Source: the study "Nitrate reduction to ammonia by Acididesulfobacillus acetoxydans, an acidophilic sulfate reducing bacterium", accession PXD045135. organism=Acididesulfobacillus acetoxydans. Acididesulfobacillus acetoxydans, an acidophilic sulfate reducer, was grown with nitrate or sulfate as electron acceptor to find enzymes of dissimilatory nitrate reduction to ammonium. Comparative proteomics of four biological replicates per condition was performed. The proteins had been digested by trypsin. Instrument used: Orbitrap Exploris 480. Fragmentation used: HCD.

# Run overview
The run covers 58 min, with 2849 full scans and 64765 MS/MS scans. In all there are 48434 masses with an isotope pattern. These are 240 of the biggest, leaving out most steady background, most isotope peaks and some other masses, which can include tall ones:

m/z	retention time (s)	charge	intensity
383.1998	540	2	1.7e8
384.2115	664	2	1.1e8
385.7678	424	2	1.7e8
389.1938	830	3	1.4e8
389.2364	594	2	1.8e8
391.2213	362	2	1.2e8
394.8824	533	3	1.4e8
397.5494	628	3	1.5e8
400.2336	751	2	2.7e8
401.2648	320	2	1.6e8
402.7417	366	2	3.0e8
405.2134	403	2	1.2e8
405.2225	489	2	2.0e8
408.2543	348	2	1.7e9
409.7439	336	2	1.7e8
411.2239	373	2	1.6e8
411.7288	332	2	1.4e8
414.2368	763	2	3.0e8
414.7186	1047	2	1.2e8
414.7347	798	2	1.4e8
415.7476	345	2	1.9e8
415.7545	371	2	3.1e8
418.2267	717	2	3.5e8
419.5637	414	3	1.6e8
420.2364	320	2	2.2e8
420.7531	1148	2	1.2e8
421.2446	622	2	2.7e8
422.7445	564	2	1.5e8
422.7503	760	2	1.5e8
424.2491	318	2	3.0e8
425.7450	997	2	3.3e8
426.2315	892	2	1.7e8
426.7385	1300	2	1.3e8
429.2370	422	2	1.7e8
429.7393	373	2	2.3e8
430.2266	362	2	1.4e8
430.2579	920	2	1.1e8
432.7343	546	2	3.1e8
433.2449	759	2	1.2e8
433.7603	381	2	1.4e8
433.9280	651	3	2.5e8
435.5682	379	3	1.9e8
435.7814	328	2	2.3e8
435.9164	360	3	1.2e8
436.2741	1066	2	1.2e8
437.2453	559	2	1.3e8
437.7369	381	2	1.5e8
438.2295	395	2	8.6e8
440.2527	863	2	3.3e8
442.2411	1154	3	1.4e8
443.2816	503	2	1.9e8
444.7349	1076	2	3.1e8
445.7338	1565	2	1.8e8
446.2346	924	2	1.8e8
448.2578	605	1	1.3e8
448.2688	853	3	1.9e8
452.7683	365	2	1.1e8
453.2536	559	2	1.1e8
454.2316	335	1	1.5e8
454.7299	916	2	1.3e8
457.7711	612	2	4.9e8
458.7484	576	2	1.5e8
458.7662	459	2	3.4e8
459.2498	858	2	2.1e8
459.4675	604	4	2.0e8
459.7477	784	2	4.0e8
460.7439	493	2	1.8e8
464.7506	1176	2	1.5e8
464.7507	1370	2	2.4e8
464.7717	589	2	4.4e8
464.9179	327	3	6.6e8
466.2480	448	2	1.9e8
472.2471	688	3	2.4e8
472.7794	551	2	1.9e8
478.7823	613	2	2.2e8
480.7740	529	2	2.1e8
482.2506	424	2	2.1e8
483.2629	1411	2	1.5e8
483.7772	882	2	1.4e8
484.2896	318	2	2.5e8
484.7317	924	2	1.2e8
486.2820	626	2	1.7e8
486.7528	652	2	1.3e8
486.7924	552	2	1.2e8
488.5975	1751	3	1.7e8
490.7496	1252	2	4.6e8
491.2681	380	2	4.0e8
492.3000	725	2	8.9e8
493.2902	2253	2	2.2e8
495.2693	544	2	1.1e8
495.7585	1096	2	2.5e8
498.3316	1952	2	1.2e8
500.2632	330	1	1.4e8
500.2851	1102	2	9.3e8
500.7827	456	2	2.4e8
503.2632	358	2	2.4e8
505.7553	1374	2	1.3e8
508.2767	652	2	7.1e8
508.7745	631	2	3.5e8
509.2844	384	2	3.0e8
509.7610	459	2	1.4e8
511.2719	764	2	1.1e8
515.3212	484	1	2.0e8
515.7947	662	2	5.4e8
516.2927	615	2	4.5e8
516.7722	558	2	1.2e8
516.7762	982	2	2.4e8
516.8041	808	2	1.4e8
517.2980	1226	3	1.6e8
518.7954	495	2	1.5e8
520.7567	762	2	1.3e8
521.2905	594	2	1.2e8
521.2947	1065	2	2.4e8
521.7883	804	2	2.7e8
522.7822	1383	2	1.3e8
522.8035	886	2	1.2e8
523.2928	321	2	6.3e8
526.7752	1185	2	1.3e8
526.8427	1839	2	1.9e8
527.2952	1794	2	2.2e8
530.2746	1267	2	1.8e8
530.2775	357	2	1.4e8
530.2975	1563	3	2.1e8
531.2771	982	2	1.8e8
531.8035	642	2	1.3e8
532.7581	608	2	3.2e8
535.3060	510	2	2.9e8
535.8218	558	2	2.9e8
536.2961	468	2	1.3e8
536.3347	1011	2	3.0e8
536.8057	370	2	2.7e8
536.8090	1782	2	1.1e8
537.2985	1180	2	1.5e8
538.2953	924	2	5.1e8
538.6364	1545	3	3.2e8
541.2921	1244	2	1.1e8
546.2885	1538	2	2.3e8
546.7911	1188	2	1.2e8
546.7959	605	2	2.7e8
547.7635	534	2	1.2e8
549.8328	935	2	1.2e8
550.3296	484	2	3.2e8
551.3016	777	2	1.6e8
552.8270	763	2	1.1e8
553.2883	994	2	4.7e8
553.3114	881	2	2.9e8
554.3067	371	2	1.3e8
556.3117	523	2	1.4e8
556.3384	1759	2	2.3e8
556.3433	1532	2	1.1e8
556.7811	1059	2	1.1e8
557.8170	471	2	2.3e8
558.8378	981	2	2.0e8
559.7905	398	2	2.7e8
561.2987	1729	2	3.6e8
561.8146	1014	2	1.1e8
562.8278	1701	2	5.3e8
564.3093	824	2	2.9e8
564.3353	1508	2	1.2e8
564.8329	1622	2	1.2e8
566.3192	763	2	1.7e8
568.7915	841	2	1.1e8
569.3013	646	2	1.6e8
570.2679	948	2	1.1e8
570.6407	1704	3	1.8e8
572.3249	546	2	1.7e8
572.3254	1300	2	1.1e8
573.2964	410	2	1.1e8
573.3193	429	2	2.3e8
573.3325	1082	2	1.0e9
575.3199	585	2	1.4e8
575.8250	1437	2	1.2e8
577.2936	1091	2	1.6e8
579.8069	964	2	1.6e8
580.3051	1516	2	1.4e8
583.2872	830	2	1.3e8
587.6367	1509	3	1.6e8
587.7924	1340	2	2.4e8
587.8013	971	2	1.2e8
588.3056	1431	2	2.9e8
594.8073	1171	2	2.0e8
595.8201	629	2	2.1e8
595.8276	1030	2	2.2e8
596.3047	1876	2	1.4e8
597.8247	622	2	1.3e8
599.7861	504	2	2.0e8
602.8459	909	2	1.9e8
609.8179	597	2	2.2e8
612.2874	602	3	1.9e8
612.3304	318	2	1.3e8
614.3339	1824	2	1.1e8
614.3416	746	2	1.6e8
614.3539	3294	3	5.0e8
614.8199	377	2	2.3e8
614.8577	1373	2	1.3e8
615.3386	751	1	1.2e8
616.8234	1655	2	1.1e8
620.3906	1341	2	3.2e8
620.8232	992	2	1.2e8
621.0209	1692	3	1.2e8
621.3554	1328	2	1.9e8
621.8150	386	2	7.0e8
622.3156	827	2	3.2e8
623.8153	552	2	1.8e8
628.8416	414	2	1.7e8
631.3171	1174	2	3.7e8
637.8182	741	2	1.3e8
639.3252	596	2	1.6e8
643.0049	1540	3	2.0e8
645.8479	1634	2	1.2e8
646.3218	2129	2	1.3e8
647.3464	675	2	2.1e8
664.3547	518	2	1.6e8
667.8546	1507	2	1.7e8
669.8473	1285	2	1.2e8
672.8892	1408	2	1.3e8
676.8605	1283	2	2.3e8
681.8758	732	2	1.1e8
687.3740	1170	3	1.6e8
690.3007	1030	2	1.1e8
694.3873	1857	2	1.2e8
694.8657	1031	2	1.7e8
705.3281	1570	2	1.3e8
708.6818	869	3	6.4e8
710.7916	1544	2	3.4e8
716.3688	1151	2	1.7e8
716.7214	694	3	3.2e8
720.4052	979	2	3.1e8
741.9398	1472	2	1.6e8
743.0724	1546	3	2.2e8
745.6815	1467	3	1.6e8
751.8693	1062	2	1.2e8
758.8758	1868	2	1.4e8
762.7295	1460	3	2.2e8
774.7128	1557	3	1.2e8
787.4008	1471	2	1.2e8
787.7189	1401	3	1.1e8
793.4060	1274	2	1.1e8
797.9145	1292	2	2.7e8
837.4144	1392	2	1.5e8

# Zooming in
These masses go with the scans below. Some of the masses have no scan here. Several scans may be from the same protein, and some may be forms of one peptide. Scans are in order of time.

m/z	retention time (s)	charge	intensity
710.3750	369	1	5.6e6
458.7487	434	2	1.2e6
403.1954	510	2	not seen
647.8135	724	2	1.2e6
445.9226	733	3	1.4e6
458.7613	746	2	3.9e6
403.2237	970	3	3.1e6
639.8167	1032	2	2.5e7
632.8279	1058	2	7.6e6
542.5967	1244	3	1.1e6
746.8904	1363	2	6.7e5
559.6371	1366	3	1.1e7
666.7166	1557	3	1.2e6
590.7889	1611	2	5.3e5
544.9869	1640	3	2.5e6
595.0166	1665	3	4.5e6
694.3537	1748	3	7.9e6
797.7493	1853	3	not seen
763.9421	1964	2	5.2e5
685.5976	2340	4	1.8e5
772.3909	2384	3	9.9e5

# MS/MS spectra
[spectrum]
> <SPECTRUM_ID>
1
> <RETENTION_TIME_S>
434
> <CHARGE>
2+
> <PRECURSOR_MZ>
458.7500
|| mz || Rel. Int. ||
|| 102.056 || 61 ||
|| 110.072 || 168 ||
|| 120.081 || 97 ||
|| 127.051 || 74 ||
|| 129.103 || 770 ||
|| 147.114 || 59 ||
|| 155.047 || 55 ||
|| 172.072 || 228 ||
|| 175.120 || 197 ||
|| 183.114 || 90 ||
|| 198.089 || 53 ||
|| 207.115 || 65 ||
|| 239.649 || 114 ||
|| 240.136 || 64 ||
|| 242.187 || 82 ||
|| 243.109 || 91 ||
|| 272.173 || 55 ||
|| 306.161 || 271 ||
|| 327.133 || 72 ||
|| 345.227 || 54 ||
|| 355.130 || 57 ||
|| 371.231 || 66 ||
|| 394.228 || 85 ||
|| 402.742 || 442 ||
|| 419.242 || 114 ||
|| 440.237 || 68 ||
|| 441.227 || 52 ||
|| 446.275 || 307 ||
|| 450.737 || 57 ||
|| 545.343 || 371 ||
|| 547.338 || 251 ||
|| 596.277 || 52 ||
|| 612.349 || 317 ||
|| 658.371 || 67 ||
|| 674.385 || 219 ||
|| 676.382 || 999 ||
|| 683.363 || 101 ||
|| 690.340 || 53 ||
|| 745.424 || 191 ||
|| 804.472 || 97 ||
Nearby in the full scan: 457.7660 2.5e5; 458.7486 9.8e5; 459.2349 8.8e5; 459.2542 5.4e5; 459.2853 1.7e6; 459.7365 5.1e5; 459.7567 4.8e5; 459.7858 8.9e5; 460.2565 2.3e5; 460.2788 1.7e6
Matched peaks: 102.056 imm(E), 155.047 b2-NH3, 172.072 b2, 175.120 y1, 243.109 b3, 345.227 y3, 355.130 b4-NH3, 446.275 y4, 545.343 y5, 674.385 y6, 745.424 y7
Best hit: GNAEVTVAR (99%)
Another precursor seems to contribute: LKEKFPR (2+), giving 242.187 b2, 272.173 y2, 371.231 b3, 419.242 y3, 547.338 y4, 676.382 y5, 804.472 y6

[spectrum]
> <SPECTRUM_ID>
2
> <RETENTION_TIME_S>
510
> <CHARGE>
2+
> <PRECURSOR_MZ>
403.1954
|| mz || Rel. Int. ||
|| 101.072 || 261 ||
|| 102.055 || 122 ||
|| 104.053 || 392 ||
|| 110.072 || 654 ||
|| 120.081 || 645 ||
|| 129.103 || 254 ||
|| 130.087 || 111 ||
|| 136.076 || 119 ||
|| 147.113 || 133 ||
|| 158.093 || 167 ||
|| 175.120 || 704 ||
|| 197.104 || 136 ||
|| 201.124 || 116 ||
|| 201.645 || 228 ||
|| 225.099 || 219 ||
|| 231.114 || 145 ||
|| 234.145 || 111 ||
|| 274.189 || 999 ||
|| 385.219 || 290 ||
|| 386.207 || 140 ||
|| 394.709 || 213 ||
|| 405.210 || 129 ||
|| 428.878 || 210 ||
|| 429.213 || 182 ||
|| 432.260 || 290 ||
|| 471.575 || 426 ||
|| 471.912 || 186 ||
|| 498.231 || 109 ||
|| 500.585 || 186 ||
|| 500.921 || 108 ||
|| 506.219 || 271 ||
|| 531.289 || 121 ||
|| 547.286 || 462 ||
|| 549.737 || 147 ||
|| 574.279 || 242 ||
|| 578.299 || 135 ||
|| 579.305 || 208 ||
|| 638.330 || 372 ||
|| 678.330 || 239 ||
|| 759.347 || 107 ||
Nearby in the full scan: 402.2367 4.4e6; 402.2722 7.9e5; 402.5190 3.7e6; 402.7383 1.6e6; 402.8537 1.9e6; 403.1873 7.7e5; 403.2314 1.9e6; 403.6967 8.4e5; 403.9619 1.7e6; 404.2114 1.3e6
Matched peaks: no assignments
Best hit: unidentified

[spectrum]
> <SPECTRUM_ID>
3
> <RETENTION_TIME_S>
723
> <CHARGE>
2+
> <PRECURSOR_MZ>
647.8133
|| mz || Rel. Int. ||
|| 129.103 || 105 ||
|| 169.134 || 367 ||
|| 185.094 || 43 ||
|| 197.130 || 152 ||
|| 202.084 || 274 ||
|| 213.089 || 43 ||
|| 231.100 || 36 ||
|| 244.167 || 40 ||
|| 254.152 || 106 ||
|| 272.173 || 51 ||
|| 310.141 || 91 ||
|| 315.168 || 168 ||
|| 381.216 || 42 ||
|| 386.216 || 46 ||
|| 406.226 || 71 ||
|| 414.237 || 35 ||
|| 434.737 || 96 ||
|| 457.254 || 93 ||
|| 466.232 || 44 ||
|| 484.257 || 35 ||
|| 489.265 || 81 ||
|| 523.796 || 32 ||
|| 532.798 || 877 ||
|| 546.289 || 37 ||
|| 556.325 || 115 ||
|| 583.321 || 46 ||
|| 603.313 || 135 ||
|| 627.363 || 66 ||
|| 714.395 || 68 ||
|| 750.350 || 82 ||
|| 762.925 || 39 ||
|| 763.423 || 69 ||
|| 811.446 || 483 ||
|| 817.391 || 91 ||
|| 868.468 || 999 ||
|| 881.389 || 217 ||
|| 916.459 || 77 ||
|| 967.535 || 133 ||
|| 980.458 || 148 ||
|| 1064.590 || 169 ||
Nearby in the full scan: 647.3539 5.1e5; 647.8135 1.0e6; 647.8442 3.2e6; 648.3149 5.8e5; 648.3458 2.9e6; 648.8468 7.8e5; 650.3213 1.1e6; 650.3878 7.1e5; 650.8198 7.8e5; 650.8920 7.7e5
Matched peaks: 129.103 y1-H2O, 202.084 b2, 315.168 b3, 414.237 b4, 546.289 y6, 603.313 y7, 750.350 y8, 817.391 y9-CH4SO, 881.389 y9, 916.459 y10-CH4SO, 980.458 y10
Best hit: SNIVMM(ox)GPTGSGK (98%)
Another precursor seems to contribute: ETPVGPSAVANPR (2+), giving 231.100 b2, 272.173 y2, 386.216 y3, 457.254 y4, 556.325 y5, 627.363 y6, 714.395 y7, 811.446 y8, 868.468 y9, 967.535 y10, 1064.590 y11

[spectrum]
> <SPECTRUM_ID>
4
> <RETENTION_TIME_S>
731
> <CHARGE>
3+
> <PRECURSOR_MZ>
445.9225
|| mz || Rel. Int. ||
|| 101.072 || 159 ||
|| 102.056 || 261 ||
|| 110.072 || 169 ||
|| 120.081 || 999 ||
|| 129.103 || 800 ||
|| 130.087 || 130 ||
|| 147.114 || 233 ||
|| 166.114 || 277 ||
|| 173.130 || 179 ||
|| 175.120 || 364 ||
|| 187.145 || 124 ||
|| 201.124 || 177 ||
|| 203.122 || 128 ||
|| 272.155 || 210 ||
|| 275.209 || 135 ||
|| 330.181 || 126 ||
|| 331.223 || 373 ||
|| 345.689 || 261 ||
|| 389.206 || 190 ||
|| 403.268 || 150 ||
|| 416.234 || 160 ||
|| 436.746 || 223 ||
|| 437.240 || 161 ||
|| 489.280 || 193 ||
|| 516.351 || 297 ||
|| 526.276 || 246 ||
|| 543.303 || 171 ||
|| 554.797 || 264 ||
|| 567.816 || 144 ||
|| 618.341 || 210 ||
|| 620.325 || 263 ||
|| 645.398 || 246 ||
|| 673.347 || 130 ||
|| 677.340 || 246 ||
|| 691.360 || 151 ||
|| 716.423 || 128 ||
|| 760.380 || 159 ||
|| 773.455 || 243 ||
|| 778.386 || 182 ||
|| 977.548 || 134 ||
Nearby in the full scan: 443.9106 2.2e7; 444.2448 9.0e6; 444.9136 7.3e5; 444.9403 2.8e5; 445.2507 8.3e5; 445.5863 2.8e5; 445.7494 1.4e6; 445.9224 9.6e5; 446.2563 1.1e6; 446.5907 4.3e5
Matched peaks: 101.072 imm(Q), 102.056 imm(E), 120.081 imm(F), 129.103 y1-H2O, 130.087 y1-NH3, 147.114 y1, 275.209 y2, 331.223 a3, 403.268 y3, 416.234 b4, 489.280 y9^2, 516.351 y4, 554.797 y10^2, 620.325 b6, 645.398 y5, 673.347 b7-H2O, 691.360 b7, 716.423 y6, 773.455 y7, 977.548 y9
Best hit: KVMGFGAEIQKK (99%)

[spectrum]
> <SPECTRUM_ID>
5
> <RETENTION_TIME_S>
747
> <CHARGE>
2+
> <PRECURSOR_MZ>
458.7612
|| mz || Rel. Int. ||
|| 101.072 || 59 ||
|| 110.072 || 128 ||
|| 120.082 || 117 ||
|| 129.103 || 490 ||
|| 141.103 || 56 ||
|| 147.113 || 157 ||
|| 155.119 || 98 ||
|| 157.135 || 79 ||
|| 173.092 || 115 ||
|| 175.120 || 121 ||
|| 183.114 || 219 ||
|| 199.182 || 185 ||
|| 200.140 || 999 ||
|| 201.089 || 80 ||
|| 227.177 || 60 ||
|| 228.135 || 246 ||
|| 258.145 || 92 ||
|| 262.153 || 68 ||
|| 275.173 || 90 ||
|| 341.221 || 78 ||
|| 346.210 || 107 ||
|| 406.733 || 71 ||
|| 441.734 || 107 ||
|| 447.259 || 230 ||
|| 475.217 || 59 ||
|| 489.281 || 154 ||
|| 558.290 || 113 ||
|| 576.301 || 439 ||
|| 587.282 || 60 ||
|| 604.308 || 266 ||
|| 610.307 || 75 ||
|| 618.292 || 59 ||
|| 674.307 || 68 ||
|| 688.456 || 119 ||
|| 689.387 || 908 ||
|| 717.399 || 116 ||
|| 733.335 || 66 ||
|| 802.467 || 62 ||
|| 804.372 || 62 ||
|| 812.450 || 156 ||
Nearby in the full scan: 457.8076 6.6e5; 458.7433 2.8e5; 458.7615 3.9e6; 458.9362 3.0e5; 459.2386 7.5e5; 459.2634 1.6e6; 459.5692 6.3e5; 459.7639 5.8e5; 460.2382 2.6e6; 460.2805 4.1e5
Matched peaks: 101.072 imm(Q), 129.103 y1-H2O, 147.113 y1, 173.092 internal TA, 199.182 internal LL-CO, 200.140 a2, 227.177 internal LL, 228.135 b2, 258.145 y2-NH3, 275.173 y2, 341.221 b3, 346.210 y3, 447.259 y4, 558.290 y5-H2O, 576.301 y5, 689.387 y6, 802.467 y7
Best hit: NLLETAQK (99%)

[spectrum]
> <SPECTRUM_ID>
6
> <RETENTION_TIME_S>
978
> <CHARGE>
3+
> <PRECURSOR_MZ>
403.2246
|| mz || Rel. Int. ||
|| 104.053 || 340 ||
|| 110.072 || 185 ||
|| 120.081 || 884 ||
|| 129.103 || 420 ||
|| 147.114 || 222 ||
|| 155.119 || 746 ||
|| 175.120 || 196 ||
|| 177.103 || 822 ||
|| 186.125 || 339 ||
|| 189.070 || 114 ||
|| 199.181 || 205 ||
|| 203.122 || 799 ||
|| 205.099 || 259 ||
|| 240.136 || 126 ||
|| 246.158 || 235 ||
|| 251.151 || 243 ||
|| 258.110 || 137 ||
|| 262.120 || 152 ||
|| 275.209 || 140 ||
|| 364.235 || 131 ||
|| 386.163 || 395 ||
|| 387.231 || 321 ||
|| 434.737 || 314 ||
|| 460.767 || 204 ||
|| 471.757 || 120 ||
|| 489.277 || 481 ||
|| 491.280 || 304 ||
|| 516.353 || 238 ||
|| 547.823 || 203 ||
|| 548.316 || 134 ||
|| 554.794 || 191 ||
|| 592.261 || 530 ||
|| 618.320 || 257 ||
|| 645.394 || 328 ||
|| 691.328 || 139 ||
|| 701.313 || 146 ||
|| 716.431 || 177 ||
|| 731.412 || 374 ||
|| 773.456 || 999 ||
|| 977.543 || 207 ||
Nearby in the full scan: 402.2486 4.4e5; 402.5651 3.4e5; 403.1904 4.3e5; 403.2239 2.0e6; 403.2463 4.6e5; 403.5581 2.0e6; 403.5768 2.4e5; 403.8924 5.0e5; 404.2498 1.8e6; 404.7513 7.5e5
Compared with scan 4, this peptide measures about 128.09 Da lighter. Shared peaks include scan 4's y2, y4, y5, y6, y7, y9, y9^2 and y10^2.
Matched peaks: 104.053 imm(M), 120.081 imm(F), 129.103 y1-H2O, 147.114 y1, 177.103 internal GF-CO, 189.070 internal MG, 203.122 a2, 205.099 internal GF, 258.110 internal GAE, 262.120 internal GFG, 275.209 y2, 387.231 y7^2, 460.767 y8^2, 489.277 y9^2, 516.353 y4, 554.794 y10^2, 645.394 y5, 716.431 y6, 773.456 y7, 977.543 y9
Best hit: VMGFGAEIQKK (99%)

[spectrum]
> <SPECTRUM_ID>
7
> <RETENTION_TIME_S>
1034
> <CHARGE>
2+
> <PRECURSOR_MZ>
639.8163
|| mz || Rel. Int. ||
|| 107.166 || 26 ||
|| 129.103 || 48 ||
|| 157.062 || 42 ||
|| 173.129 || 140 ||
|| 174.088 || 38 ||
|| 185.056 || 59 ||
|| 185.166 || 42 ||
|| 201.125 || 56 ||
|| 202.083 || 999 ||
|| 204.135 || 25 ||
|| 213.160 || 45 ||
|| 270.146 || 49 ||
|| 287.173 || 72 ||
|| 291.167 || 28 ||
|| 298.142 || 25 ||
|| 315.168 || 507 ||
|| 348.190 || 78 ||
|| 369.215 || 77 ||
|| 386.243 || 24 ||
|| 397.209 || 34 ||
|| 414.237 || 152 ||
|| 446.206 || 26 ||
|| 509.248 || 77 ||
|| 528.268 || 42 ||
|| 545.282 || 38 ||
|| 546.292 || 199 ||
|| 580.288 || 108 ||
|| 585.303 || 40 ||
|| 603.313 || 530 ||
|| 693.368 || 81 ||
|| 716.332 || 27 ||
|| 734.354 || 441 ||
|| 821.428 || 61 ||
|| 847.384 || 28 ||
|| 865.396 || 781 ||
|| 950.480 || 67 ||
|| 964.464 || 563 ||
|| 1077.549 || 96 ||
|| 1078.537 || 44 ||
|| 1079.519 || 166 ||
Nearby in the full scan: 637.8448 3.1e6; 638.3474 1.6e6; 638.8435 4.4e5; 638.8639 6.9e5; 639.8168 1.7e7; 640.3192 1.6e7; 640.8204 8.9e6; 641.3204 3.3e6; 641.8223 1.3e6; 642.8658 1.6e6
Against scan 3, the neutral mass is about 15.99 Da lighter. Shared peaks include scan 3's b2, b3, b4, y6 and y7. Moved by the same mass: that scan's y8 to 734.354, y9 to 865.396, y10 to 964.464.
Matched peaks: 129.103 y1-H2O, 174.088 a2, 185.056 b2-NH3, 185.166 internal IV-CO, 202.083 b2, 204.135 y2, 213.160 internal IV, 287.173 a3, 291.167 y3, 298.142 b3-NH3, 315.168 b3, 348.190 y4, 386.243 a4, 397.209 b4-NH3, 414.237 b4, 545.282 b5, 546.292 y6, 585.303 y7-H2O, 603.313 y7, 734.354 y8, 847.384 y9-H2O, 865.396 y9, 964.464 y10, 1077.549 y11
Best hit: SNIVMMGPTGSGK (99%)

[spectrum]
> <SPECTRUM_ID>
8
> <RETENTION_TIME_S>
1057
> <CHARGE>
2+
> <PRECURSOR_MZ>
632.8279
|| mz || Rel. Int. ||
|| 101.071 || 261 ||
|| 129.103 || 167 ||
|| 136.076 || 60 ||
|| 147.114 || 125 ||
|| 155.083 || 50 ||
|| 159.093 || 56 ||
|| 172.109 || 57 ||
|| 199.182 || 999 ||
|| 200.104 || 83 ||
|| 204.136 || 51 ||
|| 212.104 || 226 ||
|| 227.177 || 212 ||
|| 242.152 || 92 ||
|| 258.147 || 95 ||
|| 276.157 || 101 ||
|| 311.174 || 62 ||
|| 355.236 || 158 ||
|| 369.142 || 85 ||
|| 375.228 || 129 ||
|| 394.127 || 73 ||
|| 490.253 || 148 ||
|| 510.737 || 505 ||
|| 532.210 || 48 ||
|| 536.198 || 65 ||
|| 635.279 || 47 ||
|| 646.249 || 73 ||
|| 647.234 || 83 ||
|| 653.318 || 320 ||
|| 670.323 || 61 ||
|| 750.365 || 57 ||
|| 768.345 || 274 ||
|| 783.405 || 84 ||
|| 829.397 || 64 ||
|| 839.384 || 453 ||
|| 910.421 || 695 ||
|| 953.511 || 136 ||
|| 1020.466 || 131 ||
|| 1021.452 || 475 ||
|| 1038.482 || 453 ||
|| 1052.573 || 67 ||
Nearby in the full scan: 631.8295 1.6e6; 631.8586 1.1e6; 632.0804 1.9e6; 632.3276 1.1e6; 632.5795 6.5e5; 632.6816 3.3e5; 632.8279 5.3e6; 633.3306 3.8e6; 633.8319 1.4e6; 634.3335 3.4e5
Matched peaks: 101.071 imm(Q), 129.103 y1-H2O, 136.076 imm(Y), 147.114 y1, 172.109 internal QA-CO, 199.182 a2, 200.104 internal QA, 227.177 b2, 242.152 internal IQ, 258.147 y2-H2O, 276.157 y2, 355.236 b3, 375.228 y3, 394.127 internal DYD, 490.253 y4, 510.737 y9-H2O^2, 653.318 y5, 768.345 y6, 839.384 y7, 910.421 y8, 1020.466 y9-H2O, 1021.452 y9-NH3, 1038.482 y9
Best hit: LIQAADYDVEK (99%)

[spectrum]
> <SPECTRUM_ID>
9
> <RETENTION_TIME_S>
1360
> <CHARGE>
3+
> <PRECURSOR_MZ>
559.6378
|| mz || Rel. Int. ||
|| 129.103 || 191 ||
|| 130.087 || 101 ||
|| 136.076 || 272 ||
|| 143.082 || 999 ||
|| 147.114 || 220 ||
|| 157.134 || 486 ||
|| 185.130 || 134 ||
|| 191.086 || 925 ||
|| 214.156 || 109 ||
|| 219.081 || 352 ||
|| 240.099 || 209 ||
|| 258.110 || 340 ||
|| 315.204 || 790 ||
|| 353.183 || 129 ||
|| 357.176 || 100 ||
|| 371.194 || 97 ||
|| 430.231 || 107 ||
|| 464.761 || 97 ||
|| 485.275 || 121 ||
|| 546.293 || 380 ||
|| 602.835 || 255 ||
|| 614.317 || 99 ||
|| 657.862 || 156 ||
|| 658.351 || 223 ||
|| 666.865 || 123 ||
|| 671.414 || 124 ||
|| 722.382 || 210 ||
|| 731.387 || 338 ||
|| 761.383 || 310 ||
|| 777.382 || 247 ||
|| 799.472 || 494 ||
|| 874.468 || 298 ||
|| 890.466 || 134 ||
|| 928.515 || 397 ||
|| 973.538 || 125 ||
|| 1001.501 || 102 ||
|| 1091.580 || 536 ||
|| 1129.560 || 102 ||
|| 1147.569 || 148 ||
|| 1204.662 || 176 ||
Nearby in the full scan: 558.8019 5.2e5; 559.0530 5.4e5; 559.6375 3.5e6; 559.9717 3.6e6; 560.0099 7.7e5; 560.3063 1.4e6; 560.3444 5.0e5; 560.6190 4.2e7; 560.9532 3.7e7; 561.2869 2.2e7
Matched peaks: 129.103 y1-H2O, 130.087 y1-NH3, 136.076 imm(Y), 147.114 y1, 157.134 a2, 185.130 b2, 761.383 y7, 874.468 y8, 973.538 b9
Best hit: AILDQYVIGQDDAKK (90%)
Another precursor seems to contribute: SMEQIYEGAIKDPAK (3+), giving 219.081 b2, 315.204 y3, 430.231 y4, 671.414 y6, 799.472 y8, 928.515 y9, 1091.580 y10, 1204.662 y11

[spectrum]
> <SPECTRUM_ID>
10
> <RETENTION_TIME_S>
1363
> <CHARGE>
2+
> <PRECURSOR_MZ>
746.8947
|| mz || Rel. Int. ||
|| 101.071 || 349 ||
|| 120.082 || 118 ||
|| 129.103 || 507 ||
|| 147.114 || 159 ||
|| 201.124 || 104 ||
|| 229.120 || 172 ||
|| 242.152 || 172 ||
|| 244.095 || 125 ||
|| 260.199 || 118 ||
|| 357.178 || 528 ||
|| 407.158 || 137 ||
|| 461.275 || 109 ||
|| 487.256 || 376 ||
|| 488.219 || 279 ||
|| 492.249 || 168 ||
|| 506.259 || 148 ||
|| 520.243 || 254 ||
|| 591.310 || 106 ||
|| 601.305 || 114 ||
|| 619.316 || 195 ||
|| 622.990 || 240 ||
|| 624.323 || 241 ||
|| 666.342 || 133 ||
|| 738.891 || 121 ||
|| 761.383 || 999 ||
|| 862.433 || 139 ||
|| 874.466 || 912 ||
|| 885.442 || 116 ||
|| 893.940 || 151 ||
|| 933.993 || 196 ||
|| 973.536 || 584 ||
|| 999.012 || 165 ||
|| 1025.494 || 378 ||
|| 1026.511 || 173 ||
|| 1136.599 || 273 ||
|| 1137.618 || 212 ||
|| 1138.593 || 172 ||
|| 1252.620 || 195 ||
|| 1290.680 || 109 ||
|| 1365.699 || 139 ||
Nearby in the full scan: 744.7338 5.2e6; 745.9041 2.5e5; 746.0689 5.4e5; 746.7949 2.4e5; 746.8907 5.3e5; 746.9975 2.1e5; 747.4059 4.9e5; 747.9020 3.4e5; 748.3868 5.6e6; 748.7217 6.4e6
Against scan 9, the neutral mass is about 184.12 Da lighter. Shared peaks include that scan's y1, y7 and y8.
Matched peaks: 101.071 imm(Q), 129.103 y1-H2O, 147.114 y1, 201.124 a2, 229.120 b2, 244.095 internal DQ, 357.178 b3, 407.158 internal DQY, 461.275 y4, 492.249 a4, 520.243 b4, 601.305 b5-H2O, 619.316 b5, 624.323 y11-NH3^2, 761.383 y7, 874.466 y8, 973.536 y9, 1136.599 y10
Best hit: LDQYVIGQDDAKK (99%)

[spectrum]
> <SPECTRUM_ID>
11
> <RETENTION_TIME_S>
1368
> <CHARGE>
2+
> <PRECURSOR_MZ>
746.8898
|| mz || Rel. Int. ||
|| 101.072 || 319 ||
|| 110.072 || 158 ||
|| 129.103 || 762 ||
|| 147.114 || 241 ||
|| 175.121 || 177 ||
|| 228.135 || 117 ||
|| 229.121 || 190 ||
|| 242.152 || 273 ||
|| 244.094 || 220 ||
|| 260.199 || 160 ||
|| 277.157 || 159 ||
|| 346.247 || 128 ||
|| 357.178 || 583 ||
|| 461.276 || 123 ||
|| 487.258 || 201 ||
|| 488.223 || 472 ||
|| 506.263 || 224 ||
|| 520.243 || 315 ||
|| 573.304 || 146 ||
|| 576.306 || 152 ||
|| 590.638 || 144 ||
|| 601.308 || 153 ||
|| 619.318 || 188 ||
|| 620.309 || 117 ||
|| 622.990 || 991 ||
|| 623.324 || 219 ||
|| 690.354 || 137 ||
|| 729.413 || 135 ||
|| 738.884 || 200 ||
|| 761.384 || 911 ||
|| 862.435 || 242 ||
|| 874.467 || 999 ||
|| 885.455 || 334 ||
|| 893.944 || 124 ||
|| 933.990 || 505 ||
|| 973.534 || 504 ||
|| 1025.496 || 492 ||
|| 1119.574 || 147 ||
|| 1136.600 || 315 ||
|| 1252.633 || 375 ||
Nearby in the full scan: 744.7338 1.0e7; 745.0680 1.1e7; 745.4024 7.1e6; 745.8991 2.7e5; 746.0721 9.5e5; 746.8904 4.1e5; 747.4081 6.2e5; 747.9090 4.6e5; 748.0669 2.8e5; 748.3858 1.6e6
Same precursor as scan 10 and at about the same time. Shared peaks include that scan's b4, b5, y1, y4, y7, y8, y9 and y10.
Matched peaks: 101.072 imm(Q), 129.103 y1-H2O, 147.114 y1, 229.121 b2, 244.094 internal DQ, 346.247 y3, 357.178 b3, 461.276 y4, 520.243 b4, 576.306 y5, 601.308 b5-H2O, 619.318 b5, 690.354 y12^2, 761.384 y7, 874.467 y8, 973.534 y9, 1119.574 y10-NH3, 1136.600 y10
Best hit: LDQYVIGQDDAKK (99%)

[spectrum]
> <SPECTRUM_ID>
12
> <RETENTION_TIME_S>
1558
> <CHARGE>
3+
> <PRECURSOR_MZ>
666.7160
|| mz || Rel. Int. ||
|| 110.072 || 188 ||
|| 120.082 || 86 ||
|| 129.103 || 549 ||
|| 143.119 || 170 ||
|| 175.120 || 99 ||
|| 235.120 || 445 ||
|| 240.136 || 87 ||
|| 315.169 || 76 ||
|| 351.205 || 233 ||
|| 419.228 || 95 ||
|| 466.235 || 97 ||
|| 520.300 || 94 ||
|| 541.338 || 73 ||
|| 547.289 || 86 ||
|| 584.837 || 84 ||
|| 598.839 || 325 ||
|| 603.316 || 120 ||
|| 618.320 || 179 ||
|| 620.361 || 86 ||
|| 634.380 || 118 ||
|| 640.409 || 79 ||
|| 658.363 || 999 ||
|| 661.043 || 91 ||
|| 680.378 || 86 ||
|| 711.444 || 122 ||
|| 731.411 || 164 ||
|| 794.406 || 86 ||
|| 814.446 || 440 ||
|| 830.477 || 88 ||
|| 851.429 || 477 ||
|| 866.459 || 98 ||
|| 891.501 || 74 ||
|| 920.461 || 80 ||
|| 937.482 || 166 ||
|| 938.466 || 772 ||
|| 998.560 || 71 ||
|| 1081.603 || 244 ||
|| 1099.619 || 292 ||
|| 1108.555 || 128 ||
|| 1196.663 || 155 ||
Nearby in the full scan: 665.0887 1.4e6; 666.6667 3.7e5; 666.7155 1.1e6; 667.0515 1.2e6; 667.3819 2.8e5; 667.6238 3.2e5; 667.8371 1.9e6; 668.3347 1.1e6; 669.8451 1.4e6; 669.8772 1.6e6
Matched peaks: 315.169 b3, 419.228 y4, 541.338 b5, 547.289 y5, 584.837 b11^2, 618.320 y6, 640.409 b6, 661.043 precursor-NH3^3, 711.444 b7, 731.411 y7, 830.477 y8, 891.501 y17-NH3^2
Best hit: KADIIVAKAEEVIAQKGQS (99%)

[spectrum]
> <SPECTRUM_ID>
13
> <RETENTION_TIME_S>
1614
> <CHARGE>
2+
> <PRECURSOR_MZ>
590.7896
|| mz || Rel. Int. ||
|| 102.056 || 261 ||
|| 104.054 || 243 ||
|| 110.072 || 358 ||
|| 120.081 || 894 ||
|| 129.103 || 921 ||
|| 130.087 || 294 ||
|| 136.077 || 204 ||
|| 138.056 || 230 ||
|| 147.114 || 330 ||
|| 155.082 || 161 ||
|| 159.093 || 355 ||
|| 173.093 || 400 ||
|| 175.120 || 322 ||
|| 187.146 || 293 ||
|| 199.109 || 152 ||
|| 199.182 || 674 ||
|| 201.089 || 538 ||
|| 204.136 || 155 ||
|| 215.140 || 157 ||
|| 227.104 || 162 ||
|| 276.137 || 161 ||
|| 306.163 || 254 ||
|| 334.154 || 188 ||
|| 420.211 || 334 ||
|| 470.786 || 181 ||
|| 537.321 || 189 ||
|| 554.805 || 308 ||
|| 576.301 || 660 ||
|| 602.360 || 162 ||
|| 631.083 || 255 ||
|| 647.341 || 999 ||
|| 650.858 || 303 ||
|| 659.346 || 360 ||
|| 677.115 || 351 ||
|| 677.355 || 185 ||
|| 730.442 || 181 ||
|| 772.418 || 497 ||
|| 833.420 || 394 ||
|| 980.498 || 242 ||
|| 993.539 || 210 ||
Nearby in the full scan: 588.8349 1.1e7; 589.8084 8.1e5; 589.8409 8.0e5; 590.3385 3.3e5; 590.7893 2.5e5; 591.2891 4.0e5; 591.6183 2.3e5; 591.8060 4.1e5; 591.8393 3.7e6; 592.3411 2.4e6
Matched peaks: 102.056 imm(E), 120.081 imm(F), 129.103 y1-H2O, 130.087 y1-NH3, 147.114 y1, 159.093 imm(W), 173.093 a2, 201.089 b2, 204.136 y2, 420.211 y4, 576.301 y6, 647.341 y7, 833.420 y8, 980.498 y9
Best hit: AEFWAGVTDGK (99%)

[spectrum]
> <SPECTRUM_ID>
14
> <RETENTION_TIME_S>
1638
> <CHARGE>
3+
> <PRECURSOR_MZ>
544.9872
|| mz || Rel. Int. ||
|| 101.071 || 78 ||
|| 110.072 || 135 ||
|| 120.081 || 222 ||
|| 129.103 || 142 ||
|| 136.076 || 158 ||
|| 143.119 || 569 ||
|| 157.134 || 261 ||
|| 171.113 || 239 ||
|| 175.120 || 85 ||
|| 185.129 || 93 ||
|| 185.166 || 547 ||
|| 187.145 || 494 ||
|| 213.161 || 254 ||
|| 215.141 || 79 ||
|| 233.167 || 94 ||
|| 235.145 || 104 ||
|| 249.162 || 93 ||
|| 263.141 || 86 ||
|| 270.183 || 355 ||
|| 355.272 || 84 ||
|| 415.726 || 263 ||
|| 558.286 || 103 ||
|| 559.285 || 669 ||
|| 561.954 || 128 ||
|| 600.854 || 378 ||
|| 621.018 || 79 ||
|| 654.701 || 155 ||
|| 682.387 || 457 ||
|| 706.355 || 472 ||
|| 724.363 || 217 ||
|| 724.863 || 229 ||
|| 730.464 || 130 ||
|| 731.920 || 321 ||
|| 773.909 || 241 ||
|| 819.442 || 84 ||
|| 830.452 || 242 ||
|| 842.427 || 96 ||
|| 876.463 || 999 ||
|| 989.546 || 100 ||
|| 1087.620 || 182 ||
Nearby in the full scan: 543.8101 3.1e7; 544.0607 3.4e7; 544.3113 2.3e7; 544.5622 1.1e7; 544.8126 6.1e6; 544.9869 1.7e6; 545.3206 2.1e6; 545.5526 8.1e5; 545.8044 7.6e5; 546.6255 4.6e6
Matched peaks: 129.103 y1-H2O, 136.076 imm(Y), 143.119 a2, 171.113 b2, 270.183 b3, 600.854 y10^2, 682.387 y11^2, 730.464 y6, 731.920 y12^2, 1087.620 y9
Best hit: GIVYIDEIDKIARK (90%)

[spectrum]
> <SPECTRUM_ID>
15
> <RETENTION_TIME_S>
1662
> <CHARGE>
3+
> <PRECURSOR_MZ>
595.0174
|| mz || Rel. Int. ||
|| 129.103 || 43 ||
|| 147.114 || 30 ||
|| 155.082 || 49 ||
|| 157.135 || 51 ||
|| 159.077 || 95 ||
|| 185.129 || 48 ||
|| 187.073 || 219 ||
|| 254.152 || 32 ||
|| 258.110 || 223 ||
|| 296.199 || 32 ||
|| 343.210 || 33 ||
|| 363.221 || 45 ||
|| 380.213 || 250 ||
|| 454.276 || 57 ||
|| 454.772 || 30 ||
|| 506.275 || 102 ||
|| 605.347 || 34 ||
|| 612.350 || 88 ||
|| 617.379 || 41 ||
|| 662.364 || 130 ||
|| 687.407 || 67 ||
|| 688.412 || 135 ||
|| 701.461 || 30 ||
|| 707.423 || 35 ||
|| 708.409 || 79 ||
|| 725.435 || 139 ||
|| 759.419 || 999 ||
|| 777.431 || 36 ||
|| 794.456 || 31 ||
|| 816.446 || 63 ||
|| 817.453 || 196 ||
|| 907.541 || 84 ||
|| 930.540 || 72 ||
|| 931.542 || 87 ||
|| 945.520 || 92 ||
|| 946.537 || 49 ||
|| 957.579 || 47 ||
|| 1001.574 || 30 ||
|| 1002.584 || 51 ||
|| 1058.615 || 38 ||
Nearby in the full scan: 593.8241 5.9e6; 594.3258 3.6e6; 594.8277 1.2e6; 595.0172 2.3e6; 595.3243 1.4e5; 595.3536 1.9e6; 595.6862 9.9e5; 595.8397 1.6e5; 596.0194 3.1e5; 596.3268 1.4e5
Matched peaks: 155.082 internal PG, 157.135 internal LA-CO, 185.129 internal LA, 254.152 internal VPG, 343.210 y3, 363.221 b7^2, 380.213 y7^2, 454.276 b9-H2O^2, 506.275 y4, 605.347 y5, 612.350 b6, 662.364 y6, 707.423 b7-H2O, 708.409 b7-NH3, 725.435 b7, 759.419 y7, 907.541 b9-H2O, 945.520 y9, 1058.615 y10
Best hit: QKGNLALISVPGVYAPR (99%)

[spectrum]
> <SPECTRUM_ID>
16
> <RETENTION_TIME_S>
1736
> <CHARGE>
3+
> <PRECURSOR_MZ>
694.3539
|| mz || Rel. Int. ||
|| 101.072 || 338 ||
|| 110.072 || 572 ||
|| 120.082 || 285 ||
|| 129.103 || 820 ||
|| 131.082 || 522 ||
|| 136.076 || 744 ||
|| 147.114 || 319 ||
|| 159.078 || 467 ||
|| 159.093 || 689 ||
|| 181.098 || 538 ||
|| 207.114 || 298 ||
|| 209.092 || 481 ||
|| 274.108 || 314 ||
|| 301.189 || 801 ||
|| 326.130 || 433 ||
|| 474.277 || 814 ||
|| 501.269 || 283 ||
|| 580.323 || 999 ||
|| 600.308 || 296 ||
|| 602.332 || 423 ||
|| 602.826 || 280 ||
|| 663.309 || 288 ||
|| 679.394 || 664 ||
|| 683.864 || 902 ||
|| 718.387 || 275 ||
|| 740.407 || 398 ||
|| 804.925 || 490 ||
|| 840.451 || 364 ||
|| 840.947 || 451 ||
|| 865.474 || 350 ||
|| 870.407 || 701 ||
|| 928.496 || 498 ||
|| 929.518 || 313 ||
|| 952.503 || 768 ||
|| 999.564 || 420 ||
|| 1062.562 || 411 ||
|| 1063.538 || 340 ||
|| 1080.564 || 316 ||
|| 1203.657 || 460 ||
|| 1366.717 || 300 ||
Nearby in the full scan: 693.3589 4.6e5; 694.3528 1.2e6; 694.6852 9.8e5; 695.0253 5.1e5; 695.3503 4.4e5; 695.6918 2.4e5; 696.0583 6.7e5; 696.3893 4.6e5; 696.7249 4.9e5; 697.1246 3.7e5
Matched peaks: 101.072 imm(Q), 120.082 imm(F), 129.103 y1-H2O, 131.082 a2, 136.076 imm(Y), 147.114 y1, 159.078 b2, 274.108 b3, 501.269 y4, 602.332 y11^2, 683.864 y12^2, 740.407 y13^2, 804.925 y14^2, 840.451 y15^2, 840.947 y15^2 13C, 999.564 y9, 1203.657 y11, 1366.717 y12
Best hit: SADQAEIYGFASALRPEQK (99%)

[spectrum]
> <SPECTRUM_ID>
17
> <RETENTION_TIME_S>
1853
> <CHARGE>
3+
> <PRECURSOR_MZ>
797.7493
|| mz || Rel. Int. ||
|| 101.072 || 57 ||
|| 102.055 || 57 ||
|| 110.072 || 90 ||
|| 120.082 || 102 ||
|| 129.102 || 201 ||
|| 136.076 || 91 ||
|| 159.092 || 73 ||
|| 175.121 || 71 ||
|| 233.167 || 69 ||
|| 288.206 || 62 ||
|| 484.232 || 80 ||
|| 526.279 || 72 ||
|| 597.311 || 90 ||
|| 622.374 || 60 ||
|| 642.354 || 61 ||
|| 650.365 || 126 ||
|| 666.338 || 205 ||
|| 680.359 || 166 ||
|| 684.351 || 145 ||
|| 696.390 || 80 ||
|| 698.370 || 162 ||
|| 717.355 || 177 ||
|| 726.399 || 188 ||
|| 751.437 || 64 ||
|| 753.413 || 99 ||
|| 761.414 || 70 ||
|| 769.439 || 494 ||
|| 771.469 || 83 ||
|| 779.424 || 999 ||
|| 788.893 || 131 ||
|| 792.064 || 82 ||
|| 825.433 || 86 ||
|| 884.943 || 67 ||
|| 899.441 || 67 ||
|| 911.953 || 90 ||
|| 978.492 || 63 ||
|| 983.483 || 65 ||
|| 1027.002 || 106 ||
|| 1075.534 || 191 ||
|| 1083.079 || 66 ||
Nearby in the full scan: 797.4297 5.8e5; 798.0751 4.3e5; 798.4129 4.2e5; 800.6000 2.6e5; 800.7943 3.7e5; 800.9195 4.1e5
Matched peaks: no assignments
Best hit: none found

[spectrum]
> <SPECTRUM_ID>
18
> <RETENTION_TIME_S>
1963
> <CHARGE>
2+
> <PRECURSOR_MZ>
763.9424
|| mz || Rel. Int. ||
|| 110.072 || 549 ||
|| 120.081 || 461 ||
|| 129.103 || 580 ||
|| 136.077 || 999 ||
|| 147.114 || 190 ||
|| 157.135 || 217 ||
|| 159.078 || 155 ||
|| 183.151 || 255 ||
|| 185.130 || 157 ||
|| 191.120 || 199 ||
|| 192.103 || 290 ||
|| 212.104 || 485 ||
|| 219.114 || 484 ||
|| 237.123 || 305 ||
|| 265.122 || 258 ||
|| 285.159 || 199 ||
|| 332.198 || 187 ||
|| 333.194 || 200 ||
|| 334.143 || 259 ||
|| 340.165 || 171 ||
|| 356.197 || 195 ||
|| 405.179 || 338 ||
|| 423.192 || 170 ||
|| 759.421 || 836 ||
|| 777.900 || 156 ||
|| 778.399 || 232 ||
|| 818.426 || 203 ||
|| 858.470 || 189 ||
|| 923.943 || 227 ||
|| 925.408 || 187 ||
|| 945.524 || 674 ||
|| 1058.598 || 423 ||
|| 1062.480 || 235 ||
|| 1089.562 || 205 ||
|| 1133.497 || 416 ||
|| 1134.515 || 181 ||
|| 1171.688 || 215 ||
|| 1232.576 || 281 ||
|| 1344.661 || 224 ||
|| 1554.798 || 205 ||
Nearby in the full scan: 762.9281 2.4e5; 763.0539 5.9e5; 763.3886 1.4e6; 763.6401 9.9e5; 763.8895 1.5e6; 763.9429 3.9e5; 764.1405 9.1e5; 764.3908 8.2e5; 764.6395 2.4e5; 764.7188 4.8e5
Compared with scan 15, this peptide measures about 256.16 Da lighter. Recurring here: that scan's y7, y9 and y10. Shifted by that mass: that scan's b6 to 356.197 (b4 here).
Matched peaks: 136.077 imm(Y), 285.159 b3, 356.197 b4, 759.421 y7, 945.524 y9, 1058.598 y10, 1171.688 y11
Best hit: GNLALISVPGVYAPR (90%)

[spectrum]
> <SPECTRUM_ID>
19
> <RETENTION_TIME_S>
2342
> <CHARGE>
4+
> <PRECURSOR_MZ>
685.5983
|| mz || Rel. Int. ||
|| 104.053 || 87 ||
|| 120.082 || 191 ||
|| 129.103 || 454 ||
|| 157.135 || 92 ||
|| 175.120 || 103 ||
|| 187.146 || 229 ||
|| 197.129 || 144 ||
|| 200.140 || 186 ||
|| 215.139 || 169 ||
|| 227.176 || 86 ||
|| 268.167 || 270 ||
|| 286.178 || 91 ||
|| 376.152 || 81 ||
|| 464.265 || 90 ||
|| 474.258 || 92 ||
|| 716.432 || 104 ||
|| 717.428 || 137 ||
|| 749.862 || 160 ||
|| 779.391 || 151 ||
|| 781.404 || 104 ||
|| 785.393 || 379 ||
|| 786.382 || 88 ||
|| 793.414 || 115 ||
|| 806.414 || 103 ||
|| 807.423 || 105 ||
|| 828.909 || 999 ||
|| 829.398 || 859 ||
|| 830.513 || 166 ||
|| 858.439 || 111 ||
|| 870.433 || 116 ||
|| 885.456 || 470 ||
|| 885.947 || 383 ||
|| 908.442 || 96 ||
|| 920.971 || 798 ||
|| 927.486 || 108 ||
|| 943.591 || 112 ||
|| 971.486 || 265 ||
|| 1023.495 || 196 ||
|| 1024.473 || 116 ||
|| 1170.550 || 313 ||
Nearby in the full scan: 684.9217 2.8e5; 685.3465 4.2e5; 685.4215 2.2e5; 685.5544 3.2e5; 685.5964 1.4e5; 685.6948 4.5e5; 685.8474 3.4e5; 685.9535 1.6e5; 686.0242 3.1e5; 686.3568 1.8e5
Matched peaks: 104.053 imm(M), 129.103 y1-H2O, 474.258 y4, 858.439 y15^2, 971.486 y17-H2O^2, 1023.495 b10
Best hit: DLHEAVGGIMMLDGIEALRQDPETK with an M+1 precursor (45%); alternatively other (55%)

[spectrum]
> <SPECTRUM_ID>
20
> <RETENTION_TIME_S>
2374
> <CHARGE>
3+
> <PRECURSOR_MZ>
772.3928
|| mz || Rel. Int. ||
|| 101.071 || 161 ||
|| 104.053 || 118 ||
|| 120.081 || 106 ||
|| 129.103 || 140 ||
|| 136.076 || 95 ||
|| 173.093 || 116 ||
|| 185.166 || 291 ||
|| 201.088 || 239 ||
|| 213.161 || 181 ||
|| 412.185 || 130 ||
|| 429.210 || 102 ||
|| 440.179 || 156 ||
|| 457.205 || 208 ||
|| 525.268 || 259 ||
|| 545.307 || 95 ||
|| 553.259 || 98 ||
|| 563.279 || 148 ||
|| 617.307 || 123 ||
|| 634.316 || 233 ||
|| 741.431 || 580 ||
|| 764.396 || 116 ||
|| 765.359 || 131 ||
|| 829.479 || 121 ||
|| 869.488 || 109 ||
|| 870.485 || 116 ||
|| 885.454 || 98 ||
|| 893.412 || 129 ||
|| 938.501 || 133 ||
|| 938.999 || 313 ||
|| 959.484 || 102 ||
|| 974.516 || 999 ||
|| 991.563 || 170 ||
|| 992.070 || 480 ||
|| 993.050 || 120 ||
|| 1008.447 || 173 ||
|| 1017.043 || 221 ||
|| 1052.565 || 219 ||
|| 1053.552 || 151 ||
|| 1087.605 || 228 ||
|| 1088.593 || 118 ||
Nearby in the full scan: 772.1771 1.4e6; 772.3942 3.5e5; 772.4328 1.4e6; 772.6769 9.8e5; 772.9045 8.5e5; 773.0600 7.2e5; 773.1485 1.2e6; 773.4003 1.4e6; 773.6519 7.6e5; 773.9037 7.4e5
Matched peaks: 101.071 imm(Q), 104.053 imm(M), 129.103 y1-H2O, 136.076 imm(Y), 173.093 a2, 201.088 b2, 553.259 b5-H2O
Best hit: AEIEQSYGEEMAEYLALLKK (60%); alternatively other (40%)
Another precursor seems to contribute: IVVAYDKTGKPITTHDLEVDGAMAAWMR (4+), giving 213.161 b2, 563.279 y4, 634.316 y5, 765.359 y6, 893.412 y8

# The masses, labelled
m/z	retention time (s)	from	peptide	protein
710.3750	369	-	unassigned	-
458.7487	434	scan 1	GNAEVTVAR	Protein FdrA (A0A8S0XB95)
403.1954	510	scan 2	unassigned	-
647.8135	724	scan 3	SNIVMM(ox)GPTGSGK	clpX
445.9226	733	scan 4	KVMGFGAEIQKK	clpX
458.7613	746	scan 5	NLLETAQK	Protein FdrA (A0A8S0XB95)
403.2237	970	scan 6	VMGFGAEIQKK	clpX
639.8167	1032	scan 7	SNIVMMGPTGSGK	clpX
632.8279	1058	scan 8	LIQAADYDVEK	clpX
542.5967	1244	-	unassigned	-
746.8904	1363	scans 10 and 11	LDQYVIGQDDAKK	clpX
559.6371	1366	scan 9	AILDQYVIGQDDAKK	clpX
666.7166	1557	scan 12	KADIIVAKAEEVIAQKGQS	Fructose-like phosphotransferase enzyme IIB component 2 (A0A8S0Y1Y5)
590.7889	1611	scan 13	AEFWAGVTDGK	precorrin-2 dehydrogenase (A0A8S0XXH9)
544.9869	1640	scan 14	GIVYIDEIDKIARK	clpX
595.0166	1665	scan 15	QKGNLALISVPGVYAPR	Protein FdrA (A0A8S0XB95)
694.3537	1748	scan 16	SADQAEIYGFASALRPEQK	Protein FdrA (A0A8S0XB95)
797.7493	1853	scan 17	unassigned	-
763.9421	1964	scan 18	GNLALISVPGVYAPR	Protein FdrA (A0A8S0XB95)
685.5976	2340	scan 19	DLHEAVGGIMMLDGIEALRQDPETK with an M+1 precursor (only a guess)	Protein FdrA (A0A8S0XB95), if the peptide is right
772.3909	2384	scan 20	AEIEQSYGEEMAEYLALLKK (uncertain)	precorrin-2 dehydrogenase (A0A8S0XXH9), if the peptide is right

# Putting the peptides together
- Scans 1, 5, 15, 16 and 18: 5 peptides of Protein FdrA (DEACI_1599, A0A8S0XB95). These scans cover residues 111-127, 290-306 and 320-338 of its 516 residues. Scan 19 may belong here too.
- Scans 3, 4, 6, 7, 8, 9, 10, 11 and 14: 7 peptides of ATP-dependent Clp protease ATP-binding subunit ClpX (clpX, A0A8S0WKL2). These scans cover residues 69-83, 110-122, 162-172, 176-189 and 262-273 of its 421 residues.